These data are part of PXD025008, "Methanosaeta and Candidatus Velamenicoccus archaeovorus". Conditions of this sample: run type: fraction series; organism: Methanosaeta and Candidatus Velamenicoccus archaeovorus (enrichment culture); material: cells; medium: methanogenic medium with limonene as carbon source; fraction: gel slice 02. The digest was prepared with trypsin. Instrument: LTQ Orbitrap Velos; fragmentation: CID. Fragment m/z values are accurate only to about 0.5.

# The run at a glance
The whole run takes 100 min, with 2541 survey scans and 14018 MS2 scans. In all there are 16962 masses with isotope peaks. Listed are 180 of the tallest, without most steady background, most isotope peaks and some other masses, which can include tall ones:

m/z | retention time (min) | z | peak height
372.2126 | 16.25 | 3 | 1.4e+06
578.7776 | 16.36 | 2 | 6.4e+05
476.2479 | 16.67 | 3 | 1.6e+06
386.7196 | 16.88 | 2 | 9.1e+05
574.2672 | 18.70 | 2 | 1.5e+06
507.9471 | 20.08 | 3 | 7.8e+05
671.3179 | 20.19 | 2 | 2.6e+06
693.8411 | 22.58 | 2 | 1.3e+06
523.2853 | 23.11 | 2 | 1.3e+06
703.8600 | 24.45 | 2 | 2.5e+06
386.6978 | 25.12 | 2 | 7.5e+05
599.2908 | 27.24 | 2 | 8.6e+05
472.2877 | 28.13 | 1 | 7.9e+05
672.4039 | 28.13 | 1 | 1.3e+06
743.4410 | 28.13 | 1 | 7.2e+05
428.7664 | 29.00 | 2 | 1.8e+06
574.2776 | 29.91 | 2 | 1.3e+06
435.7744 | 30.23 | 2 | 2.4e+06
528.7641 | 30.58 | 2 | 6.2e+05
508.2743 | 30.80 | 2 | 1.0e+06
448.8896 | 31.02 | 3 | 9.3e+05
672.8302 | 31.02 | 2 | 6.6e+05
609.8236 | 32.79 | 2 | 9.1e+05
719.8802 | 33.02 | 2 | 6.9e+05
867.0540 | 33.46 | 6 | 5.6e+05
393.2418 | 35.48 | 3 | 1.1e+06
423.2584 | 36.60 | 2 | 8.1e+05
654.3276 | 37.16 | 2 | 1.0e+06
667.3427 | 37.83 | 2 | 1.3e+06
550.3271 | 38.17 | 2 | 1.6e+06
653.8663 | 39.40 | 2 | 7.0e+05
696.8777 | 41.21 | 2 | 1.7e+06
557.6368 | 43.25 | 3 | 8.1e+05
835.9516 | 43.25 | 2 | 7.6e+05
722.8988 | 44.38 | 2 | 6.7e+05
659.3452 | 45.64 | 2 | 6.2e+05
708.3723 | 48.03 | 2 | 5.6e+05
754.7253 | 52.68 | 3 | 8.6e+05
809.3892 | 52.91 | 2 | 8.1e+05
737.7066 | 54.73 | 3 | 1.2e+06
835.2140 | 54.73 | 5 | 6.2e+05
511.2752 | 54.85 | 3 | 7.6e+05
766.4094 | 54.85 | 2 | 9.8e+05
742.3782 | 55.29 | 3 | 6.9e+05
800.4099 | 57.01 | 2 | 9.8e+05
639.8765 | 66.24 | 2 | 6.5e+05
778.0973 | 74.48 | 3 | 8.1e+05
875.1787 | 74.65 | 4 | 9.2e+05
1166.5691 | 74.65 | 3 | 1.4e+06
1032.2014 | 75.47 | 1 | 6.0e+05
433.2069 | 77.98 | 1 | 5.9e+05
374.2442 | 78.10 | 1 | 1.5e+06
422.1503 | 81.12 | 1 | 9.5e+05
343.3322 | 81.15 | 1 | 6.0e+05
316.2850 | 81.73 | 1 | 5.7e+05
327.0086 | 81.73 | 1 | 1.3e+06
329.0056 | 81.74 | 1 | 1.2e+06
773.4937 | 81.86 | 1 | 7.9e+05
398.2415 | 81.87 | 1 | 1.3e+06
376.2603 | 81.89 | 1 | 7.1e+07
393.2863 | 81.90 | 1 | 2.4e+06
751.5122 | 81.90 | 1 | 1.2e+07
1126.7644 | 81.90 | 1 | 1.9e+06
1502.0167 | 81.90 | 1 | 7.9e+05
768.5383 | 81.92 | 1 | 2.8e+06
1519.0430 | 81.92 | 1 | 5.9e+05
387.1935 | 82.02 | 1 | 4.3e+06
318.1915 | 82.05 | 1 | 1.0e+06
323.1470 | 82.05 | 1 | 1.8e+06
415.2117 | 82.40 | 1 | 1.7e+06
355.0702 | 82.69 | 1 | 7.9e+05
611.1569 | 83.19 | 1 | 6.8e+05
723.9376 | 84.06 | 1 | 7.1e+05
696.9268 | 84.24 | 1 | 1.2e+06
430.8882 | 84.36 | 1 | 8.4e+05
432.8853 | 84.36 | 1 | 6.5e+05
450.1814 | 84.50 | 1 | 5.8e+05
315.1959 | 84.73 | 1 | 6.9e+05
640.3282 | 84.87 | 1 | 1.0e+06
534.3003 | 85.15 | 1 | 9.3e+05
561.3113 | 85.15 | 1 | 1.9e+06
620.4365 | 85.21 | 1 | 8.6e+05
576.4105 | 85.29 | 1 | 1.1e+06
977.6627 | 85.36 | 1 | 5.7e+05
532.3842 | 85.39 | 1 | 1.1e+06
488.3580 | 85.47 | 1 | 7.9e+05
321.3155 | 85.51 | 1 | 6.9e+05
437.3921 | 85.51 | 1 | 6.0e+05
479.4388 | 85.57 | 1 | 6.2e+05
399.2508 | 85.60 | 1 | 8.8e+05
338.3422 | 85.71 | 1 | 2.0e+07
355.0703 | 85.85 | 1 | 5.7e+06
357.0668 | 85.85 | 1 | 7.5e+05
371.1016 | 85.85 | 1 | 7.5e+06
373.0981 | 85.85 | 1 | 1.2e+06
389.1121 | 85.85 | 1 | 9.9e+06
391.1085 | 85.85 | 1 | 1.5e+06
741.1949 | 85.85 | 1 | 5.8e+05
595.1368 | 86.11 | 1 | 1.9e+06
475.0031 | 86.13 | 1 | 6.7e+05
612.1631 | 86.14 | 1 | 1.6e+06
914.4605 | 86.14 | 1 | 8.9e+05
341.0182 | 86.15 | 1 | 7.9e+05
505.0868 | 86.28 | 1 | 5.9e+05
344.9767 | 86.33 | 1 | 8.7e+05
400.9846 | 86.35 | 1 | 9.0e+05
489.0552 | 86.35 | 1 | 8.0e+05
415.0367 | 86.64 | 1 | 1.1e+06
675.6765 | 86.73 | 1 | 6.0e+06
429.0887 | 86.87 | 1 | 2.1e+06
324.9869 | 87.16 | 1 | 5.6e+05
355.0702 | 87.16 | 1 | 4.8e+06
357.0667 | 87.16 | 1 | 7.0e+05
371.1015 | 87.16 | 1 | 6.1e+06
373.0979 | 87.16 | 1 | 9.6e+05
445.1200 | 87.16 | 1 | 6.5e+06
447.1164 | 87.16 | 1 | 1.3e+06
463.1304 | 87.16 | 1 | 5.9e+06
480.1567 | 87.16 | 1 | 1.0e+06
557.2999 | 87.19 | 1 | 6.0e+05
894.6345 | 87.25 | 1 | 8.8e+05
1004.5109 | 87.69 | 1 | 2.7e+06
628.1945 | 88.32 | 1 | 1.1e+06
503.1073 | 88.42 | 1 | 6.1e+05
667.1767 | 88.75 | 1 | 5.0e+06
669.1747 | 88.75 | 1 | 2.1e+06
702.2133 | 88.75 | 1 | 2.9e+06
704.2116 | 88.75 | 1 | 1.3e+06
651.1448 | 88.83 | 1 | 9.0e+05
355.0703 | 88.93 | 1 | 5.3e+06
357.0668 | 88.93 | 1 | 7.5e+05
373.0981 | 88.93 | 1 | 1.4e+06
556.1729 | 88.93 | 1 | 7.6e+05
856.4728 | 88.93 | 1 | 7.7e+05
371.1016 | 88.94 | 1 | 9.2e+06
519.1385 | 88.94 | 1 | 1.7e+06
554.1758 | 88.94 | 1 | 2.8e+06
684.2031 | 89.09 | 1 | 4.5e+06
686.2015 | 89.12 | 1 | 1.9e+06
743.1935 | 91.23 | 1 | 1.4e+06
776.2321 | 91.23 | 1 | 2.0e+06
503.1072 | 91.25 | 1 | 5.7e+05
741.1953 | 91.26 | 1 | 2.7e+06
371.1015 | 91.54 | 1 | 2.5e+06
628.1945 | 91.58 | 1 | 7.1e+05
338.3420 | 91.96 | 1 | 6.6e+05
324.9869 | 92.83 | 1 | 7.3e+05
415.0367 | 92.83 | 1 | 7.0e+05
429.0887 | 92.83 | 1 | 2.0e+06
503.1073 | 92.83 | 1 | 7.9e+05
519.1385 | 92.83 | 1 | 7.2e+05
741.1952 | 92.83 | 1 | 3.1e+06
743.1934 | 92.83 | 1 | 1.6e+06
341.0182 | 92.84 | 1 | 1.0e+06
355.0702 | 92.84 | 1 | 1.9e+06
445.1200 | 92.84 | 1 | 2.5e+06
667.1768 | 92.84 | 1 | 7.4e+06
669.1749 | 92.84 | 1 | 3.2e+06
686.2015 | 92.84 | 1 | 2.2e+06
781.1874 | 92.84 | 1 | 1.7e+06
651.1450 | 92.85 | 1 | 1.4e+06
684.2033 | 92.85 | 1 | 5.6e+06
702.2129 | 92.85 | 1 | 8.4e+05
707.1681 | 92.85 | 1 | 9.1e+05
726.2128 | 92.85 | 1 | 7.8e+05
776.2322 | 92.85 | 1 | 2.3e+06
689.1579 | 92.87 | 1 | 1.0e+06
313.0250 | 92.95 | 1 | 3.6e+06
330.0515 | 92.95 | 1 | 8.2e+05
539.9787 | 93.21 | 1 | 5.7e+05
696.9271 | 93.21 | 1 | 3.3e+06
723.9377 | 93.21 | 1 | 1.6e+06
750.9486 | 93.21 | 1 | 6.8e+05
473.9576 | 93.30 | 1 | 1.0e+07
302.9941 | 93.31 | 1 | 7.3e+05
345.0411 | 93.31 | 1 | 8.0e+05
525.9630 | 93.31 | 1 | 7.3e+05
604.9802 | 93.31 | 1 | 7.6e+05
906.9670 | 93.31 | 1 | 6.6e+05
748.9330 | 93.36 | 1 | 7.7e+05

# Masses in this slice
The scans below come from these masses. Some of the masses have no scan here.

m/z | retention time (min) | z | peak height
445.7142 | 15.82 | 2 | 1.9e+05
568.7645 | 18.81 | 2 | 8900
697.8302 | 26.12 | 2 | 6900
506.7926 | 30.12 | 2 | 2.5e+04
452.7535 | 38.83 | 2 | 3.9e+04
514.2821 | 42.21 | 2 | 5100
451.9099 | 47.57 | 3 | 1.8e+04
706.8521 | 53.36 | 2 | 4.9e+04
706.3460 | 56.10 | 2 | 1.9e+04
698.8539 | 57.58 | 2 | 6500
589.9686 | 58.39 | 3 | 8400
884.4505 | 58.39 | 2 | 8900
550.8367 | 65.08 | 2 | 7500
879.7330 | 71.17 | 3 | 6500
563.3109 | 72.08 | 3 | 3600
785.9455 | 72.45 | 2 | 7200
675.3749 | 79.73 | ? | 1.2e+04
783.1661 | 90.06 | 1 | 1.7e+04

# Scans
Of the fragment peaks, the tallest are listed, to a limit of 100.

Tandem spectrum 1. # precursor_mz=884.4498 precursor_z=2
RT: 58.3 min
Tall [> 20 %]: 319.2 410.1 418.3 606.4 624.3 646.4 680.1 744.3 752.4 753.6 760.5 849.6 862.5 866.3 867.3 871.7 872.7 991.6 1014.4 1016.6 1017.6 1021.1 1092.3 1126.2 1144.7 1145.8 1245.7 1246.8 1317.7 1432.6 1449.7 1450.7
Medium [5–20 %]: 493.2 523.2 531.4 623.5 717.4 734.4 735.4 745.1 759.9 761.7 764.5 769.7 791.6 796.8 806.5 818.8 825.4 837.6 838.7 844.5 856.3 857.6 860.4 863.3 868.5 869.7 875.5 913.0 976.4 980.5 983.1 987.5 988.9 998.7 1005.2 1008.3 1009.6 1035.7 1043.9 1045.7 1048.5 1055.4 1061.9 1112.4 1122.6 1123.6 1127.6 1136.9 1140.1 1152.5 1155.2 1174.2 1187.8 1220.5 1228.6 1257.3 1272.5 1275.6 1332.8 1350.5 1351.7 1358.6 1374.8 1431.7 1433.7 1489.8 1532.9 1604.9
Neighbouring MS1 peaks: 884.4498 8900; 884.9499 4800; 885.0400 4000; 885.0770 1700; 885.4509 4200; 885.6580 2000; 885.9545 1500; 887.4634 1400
Possible sequences: {"FDFLTQQQNDLVTAK": 0.99}
Assigned peaks:
y3 319.2
b3 410.1
y4 418.3
b4 523.2
y5 531.4
b5-H2O 606.4
y11++ 623.5
b5 624.3
y6 646.4
y12++ 680.1
b6-H2O 734.4
b6 752.4
y13++ 753.6
y7 760.5
y7 13C 761.7
b7-H2O 862.5
b7-H2O 13C 863.3
precursor-H2O++ 875.5
y9 1016.6
y9 13C 1017.6
b9 1122.6
b9 13C 1123.6
y10 1144.7
y10 13C 1145.8
y11-NH3 1228.6
y11 1245.7
y11 13C 1246.8
y12 1358.6
b12-H2O 1431.7
b12 1449.7
b12 13C 1450.7
b13-H2O 1532.9
b14-NH3 1604.9

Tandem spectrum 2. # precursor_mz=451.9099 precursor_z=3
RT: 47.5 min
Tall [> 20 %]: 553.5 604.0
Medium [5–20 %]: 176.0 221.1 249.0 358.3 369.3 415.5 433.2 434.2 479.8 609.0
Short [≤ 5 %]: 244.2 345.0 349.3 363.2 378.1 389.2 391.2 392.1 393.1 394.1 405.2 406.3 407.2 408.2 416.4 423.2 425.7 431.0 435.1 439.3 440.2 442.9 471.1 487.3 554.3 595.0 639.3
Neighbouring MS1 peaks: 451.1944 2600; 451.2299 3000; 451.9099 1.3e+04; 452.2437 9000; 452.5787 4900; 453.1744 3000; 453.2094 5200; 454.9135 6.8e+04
Possible sequences: {"FTFQDVEAIKR": 0.99}
Assigned peaks:
a2 221.1
b2 249.0
y6++ 358.3
y8++ 479.8
y9++ 553.5
y10++ 604.0

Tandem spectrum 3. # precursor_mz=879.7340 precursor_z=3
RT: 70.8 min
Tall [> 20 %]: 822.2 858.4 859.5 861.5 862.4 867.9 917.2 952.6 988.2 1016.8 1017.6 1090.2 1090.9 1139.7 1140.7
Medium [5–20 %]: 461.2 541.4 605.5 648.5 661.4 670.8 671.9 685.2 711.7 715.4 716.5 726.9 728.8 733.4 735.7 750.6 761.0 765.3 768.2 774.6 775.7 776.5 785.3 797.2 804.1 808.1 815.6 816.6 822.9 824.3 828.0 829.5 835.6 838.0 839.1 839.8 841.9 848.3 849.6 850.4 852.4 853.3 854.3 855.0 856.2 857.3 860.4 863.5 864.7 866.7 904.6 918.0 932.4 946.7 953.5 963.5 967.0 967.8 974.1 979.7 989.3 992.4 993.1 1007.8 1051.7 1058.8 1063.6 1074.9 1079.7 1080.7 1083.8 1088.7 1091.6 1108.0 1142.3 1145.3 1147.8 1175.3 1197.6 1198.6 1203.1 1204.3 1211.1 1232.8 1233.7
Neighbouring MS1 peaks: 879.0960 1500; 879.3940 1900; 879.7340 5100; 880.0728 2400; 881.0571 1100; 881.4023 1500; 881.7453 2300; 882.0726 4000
Possible sequences: {"ATGEVM(+15.99)GAADTFEAAFFKAEDAAGSR at M+1": 0.99}
Assigned peaks:
y5 461.2
b8 733.4
y24+++ 822.2
y17++ 917.2
y18++ 952.6
y19++ 988.2
a11 992.4
y20++ 1016.8
b21-H2O++ 1079.7
y21++ 1090.2
y22++ 1139.7
y24++ 1232.8

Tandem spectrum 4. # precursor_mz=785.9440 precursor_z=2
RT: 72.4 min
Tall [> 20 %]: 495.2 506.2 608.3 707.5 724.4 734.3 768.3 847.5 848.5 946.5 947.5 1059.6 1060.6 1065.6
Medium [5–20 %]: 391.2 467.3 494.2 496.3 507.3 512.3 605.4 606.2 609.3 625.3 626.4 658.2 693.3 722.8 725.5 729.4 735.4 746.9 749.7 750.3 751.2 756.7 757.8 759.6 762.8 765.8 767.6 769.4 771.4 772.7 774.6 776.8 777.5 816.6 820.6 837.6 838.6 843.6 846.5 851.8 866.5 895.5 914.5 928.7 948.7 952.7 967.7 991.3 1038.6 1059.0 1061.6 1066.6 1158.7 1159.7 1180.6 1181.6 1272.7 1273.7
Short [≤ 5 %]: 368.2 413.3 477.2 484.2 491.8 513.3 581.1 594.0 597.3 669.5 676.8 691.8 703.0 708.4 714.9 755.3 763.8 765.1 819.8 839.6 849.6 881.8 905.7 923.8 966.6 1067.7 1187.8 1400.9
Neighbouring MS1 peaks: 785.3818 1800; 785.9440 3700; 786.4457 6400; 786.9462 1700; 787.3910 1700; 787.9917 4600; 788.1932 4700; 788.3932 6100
Possible sequences: {"GLGANVIVIEVDPFK": 0.99}
Assigned peaks:
y3 391.2
b5 413.3
a6 484.2
b6-H2O 494.2
b6-NH3 495.2
b6-NH3 13C 496.3
y4 506.2
y4 13C 507.3
b6 512.3
b6 13C 513.3
a7 597.3
y5 605.4
y5 13C 606.2
b7-NH3 608.3
b7 625.3
b7 13C 626.4
b8-NH3 707.5
b8-NH3 13C 708.4
b8 724.4
b8 13C 725.5
y6 734.3
y6 13C 735.4
b9 837.6
b9 13C 838.6
y7 847.5
y7 13C 848.5
y8 946.5
y8 13C 947.5
b10 966.6
y9 1059.6
y9 13C 1060.6
b11 1065.6
b11 13C 1066.6
y10 1158.7
y10 13C 1159.7
b12 1180.6
b12 13C 1181.6
y11 1272.7
y11 13C 1273.7
y13 1400.9

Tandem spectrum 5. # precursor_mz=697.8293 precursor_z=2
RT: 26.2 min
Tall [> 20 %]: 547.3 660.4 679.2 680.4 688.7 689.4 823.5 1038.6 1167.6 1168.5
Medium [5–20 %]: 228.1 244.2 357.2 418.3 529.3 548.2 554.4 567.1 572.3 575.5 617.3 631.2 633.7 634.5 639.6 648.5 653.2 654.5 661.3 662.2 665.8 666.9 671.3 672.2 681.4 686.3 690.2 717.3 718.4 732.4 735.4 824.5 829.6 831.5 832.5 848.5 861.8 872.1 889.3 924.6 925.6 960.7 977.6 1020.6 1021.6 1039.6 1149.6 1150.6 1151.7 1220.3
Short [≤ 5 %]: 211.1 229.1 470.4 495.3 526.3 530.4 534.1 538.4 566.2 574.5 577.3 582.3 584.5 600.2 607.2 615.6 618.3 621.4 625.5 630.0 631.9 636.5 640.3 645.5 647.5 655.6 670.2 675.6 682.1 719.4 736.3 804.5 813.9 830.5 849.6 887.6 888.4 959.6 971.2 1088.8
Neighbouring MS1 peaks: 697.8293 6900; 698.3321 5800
Possible sequences: {"VQENTYLENER": 0.99}
Assigned peaks:
b2-NH3 211.1
b2 228.1
b3 357.2
y3 418.3
y4-H2O 529.3
y4 547.3
y4 13C 548.2
b5-H2O 554.4
b5 572.3
y10-H2O++ 639.6
y10++ 648.5
y5 660.4
y5 13C 661.3
precursor-H2O++ 688.7
b6-H2O 717.3
b6-NH3 718.4
b6-NH3 13C 719.4
b6 735.4
b6 13C 736.3
y6 823.5
y6 13C 824.5
b7-NH3 831.5
b7-NH3 13C 832.5
b7 848.5
b7 13C 849.6
y7 924.6
y7 13C 925.6
b8-H2O 959.6
b8 977.6
y8-H2O 1020.6
y8-NH3 1021.6
y8 1038.6
y8 13C 1039.6
y9-H2O 1149.6
y9-NH3 1150.6
y9-NH3 13C 1151.7
y9 1167.6
y9 13C 1168.5

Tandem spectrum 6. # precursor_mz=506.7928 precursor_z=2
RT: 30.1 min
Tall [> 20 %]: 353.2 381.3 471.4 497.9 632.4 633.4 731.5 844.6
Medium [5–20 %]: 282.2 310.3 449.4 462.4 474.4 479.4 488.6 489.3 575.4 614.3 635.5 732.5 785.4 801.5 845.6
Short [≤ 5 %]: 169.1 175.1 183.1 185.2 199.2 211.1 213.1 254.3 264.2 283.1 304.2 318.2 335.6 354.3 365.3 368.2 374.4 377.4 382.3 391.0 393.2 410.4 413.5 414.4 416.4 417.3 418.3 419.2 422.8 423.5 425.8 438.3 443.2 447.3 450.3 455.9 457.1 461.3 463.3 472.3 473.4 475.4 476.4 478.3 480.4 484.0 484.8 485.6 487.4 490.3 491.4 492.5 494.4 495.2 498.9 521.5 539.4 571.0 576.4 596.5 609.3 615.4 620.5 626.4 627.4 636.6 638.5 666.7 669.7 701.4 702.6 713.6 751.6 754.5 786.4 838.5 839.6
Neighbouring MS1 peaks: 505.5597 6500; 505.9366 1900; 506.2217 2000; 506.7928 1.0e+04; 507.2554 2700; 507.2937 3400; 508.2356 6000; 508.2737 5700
Possible sequences: {"APLVGTGIER": 0.99}
Assigned peaks:
b2 169.1
b3 282.2
y2 304.2
a4 353.2
b4 381.3
b4 13C 382.3
y3 417.3
b5 438.3
y9++ 471.4
y4 474.4
y4 13C 475.4
precursor-H2O++ 497.9
b6 539.4
y5 575.4
y5 13C 576.4
b7 596.5
y6 632.4
y6 13C 633.4
y7 731.5
y7 13C 732.5
b9 838.5
b9 13C 839.6
y8 844.6
y8 13C 845.6

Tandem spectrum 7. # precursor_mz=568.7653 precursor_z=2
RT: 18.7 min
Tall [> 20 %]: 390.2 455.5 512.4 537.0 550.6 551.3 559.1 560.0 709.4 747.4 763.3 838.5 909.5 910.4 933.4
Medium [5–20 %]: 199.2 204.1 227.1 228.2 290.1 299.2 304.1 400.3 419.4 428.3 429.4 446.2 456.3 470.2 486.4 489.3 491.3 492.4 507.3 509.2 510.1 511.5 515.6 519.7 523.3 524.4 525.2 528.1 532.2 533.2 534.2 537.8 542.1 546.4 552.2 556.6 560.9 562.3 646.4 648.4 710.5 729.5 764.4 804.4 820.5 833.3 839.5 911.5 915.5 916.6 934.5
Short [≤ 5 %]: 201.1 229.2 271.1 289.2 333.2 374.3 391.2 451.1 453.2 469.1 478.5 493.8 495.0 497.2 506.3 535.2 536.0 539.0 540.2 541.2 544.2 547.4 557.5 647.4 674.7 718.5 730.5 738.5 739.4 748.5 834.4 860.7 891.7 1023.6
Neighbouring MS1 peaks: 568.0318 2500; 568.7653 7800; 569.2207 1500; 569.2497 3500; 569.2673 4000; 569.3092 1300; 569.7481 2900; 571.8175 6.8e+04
Possible sequences: {"GGIAEM(+15.99)ATGEGK": 0.99}
Assigned peaks:
y2 204.1
b3 228.2
b4 299.2
y3 333.2
y4 390.2
y4 13C 391.2
a5 400.3
b5 428.3
y9++ 455.5
y5 491.3
precursor-H2O++ 560.0
y6 562.3
b7 646.4
b7 13C 647.4
y7 709.4
y7 13C 710.5
b8-H2O 729.5
b8-H2O 13C 730.5
b8 747.4
b8 13C 748.5
b9 804.4
y8-H2O 820.5
y8 838.5
y8 13C 839.5
y9 909.5
b10-H2O 915.5
b10-H2O 13C 916.6
b10 933.4
b10 13C 934.5

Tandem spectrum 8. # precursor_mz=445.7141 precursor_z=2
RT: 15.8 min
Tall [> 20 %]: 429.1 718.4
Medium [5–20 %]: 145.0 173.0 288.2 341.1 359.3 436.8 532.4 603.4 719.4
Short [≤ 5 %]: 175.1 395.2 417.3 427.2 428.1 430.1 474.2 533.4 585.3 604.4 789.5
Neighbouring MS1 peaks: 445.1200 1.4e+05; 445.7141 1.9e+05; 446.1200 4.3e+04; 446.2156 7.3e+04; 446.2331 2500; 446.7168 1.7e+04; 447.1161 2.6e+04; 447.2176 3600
Possible sequences: {"TADADELR": 0.99}
Assigned peaks:
a2 145.0
b2 173.0
y1 175.1
b3 or y2 288.2
b4-H2O 341.1
b4 359.3
y3 417.3
precursor-H2O++ 436.8
b5 474.2
y4 532.4
y4 13C 533.4
y5 603.4
y5 13C 604.4
y6 718.4
y6 13C 719.4
y7 789.5

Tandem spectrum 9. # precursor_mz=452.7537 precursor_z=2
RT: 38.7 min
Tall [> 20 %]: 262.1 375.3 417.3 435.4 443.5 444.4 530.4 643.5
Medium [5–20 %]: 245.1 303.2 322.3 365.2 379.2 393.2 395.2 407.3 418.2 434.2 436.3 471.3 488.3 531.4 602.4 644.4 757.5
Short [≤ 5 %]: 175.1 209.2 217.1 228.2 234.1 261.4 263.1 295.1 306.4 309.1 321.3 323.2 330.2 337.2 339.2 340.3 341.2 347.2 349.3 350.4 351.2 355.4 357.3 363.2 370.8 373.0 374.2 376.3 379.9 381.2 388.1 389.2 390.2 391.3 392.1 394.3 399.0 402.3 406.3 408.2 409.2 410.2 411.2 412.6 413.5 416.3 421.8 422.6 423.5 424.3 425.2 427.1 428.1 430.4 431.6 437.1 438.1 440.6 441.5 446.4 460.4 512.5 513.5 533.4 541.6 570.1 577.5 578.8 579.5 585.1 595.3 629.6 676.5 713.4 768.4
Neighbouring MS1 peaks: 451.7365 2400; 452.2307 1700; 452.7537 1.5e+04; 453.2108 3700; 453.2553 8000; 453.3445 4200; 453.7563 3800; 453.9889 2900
Possible sequences: unknown

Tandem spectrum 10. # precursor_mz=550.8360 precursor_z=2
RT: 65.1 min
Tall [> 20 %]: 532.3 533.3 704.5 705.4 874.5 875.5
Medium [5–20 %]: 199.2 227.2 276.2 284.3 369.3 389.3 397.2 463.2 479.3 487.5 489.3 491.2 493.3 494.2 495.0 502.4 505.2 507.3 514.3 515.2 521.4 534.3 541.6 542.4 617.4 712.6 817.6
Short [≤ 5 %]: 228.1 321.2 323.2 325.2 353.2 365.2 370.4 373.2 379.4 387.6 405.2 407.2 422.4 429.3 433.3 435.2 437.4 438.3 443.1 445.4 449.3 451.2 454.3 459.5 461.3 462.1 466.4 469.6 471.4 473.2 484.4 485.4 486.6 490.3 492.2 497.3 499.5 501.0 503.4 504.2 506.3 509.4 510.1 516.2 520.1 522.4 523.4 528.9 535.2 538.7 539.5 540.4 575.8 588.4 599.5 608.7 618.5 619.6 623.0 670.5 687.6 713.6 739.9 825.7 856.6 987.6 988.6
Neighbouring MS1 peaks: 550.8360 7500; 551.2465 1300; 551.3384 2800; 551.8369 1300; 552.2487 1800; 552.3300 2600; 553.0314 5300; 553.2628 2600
Possible sequences: {"ILGLSDLITR": 0.99}
Assigned peaks:
a2 199.2
b2 227.2
y2 276.2
b3 284.3
a4 369.3
b4-H2O 379.4
y3 389.3
b4 397.2
b5-H2O 466.4
y4 502.4
precursor-H2O++ 541.6
y5 617.4
y5 13C 618.5
y6 704.5
y6 13C 705.4
b7 712.6
b7 13C 713.6
y7 817.6
y8-H2O 856.6
y8 874.5
y8 13C 875.5
y9 987.6
y9 13C 988.6

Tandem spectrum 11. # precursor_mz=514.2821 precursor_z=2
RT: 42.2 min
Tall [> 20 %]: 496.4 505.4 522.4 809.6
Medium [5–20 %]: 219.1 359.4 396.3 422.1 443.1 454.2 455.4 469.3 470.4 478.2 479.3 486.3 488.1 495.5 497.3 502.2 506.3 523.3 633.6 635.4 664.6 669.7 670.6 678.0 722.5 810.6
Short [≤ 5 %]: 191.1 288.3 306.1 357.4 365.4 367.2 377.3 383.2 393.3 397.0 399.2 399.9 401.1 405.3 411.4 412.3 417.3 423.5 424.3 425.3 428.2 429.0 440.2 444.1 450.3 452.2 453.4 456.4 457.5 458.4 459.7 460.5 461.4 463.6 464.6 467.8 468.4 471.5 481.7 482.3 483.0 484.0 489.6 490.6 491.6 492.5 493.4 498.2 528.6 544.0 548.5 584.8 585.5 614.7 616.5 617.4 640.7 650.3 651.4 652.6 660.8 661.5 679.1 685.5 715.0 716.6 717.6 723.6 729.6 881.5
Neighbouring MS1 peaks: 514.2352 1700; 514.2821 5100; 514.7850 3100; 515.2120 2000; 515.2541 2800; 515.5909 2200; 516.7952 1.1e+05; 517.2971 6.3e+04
Possible sequences: {"FASSIYALR": 0.99}
Assigned peaks:
y3 359.4
b4 393.3
y7-H2O++ 396.3
precursor-H2O++ 505.4
y4 522.4
y4 13C 523.3
y5 635.4
y6 722.5
y6 13C 723.6
y7 809.6
y7 13C 810.6

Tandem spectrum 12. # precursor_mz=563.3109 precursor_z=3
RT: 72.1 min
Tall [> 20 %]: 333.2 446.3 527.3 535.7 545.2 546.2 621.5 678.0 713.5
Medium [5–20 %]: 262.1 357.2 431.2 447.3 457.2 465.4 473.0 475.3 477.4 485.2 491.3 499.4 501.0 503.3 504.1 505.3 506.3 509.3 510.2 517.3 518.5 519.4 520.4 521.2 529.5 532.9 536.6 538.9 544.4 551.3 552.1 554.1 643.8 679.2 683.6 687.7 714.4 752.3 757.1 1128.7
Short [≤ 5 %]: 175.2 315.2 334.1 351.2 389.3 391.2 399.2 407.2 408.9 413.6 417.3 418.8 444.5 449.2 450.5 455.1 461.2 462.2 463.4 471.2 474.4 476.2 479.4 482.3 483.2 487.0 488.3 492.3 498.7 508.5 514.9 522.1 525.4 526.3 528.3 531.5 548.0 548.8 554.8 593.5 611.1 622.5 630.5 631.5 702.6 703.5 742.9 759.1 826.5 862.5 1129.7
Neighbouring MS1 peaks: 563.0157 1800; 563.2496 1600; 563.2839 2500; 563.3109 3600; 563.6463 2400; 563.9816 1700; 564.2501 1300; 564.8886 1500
Possible sequences: {"AIQANIEM(+15.99)LGALLASR at M+1": 0.90}
Assigned peaks:
y1 175.2
y2 262.1
y3 333.2
y4 446.3
y4 13C 447.3
b9++ 501.0
b10++ 529.5
b12++ 621.5
y6 630.5
b13++ 678.0
b14++ 713.5
b15++ 757.1
b11 1128.7
b11 13C 1129.7

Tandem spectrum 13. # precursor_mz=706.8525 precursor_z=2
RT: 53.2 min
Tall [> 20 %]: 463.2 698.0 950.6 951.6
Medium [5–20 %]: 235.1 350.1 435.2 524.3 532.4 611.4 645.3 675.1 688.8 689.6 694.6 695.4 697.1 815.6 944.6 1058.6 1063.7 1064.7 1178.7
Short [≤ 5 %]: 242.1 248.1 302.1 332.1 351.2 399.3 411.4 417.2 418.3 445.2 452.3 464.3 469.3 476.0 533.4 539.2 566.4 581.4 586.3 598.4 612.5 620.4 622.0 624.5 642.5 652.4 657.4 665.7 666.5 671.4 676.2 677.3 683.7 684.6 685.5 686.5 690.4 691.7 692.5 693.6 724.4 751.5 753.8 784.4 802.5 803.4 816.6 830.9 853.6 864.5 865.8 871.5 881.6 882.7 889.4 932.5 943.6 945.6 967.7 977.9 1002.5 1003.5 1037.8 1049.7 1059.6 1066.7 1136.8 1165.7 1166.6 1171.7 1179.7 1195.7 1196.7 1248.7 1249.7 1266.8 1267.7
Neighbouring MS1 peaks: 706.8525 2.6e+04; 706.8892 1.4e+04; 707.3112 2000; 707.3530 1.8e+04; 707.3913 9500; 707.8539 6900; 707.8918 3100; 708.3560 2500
Possible sequences: {"M(+15.99)SDLPELSLYTK": 0.99}
Assigned peaks:
b2 235.1
b3-H2O 332.1
b3 350.1
b3 13C 351.2
y3 411.4
a4 435.2
b4-H2O 445.2
b4 463.2
b4 13C 464.3
y8++ 476.0
y4 524.3
y5 611.4
y5 13C 612.5
precursor-H2O++ 698.0
b7-H2O 784.4
b7 802.5
b7 13C 803.4
y7 853.6
b8 889.4
y8-H2O 932.5
y8 950.6
y8 13C 951.6
b9 1002.5
b9 13C 1003.5
y9 1063.7
y9 13C 1064.7
b10 1165.7
b10 13C 1166.6
y10 1178.7
y10 13C 1179.7

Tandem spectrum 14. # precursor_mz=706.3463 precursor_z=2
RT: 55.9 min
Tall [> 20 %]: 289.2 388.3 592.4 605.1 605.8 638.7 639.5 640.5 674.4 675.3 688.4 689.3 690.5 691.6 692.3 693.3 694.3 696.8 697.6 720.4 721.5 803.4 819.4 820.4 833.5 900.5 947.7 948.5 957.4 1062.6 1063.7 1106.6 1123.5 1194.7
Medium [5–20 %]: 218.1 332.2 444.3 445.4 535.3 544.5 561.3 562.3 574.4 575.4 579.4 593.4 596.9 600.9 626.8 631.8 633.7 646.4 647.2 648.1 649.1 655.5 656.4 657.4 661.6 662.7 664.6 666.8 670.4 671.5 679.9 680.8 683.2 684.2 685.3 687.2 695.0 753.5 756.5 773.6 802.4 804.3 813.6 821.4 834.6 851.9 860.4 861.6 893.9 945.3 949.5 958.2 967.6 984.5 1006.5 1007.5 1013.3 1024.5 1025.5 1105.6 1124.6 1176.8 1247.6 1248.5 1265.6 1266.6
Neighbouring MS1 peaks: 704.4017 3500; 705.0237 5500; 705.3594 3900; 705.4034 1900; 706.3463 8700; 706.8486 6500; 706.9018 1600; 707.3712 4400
Possible sequences: {"DSFDNIQGFVAAK": 0.99}
Assigned peaks:
y2 218.1
y3 289.2
b3-H2O 332.2
y4 388.3
y5 535.3
b5-H2O 561.3
b5 579.4
y6 592.4
y6 13C 593.4
y11++ 605.1
b6-NH3 675.3
b6 692.3
b6 13C 693.3
precursor-H2O++ 697.6
y7 720.4
y7 13C 721.5
b7-H2O 802.4
b7-NH3 803.4
b7-NH3 13C 804.3
b7 820.4
b7 13C 821.4
y8 833.5
y8 13C 834.6
y9 947.7
b9 1024.5
b9 13C 1025.5
y10 1062.6
y10 13C 1063.7
b10-NH3 1106.6
b10 1123.5
b10 13C 1124.6
b11 1194.7
b12-H2O 1247.6
b12-NH3 1248.5
b12 1265.6
b12 13C 1266.6

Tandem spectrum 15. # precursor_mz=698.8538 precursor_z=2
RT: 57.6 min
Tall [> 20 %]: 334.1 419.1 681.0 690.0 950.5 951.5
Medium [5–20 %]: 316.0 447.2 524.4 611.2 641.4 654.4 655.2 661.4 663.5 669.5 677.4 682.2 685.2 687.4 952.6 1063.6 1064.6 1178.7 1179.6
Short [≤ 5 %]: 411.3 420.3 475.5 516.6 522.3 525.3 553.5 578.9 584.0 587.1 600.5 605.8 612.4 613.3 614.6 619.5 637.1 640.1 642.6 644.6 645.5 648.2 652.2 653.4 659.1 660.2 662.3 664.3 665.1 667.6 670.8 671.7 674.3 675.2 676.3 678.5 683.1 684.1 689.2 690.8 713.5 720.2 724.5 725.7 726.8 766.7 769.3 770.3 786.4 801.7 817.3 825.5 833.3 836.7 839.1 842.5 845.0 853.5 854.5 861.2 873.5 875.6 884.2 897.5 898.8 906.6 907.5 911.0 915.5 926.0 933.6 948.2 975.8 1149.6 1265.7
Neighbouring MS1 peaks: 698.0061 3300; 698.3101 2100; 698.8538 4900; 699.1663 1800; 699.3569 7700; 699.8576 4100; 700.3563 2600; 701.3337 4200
Compared with scan 13, this peptide measures about 16.00 Da lighter. The peaks in common include scan 13's y3, y4, y5, y7, y8, y9 and y10. Moved by the same mass: scan 13's b3 to 334.1, b4 to 447.2, b7 to 786.4, b8 to 873.5.
Possible sequences: {"MSDLPELSLYTK": 0.99}
Assigned peaks:
b3-H2O 316.0
b3 334.1
y3 411.3
a4 419.1
b4 447.2
y4 524.4
y4 13C 525.3
y5 611.2
b6-H2O 655.2
precursor-H2O++ 690.0
b7 786.4
y7 853.5
b8 873.5
y8 950.5
y8 13C 951.5
y9 1063.6
y10 1178.7
y10 13C 1179.6
y11 1265.7

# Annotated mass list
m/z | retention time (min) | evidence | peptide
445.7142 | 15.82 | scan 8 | TADADELR
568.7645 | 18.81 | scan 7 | GGIAEM(+15.99)ATGEGK
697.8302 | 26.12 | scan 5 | VQENTYLENER
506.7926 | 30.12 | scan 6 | APLVGTGIER
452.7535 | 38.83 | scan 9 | unknown
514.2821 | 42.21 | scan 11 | FASSIYALR
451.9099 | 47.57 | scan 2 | FTFQDVEAIKR
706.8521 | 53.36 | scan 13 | M(+15.99)SDLPELSLYTK
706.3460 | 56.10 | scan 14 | DSFDNIQGFVAAK
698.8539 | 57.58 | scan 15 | MSDLPELSLYTK
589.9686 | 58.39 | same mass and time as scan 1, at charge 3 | FDFLTQQQNDLVTAK
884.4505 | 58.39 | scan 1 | FDFLTQQQNDLVTAK
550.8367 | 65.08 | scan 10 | ILGLSDLITR
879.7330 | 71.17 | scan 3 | ATGEVM(+15.99)GAADTFEAAFFKAEDAAGSR at M+1
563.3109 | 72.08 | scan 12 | AIQANIEM(+15.99)LGALLASR at M+1
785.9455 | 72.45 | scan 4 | GLGANVIVIEVDPFK
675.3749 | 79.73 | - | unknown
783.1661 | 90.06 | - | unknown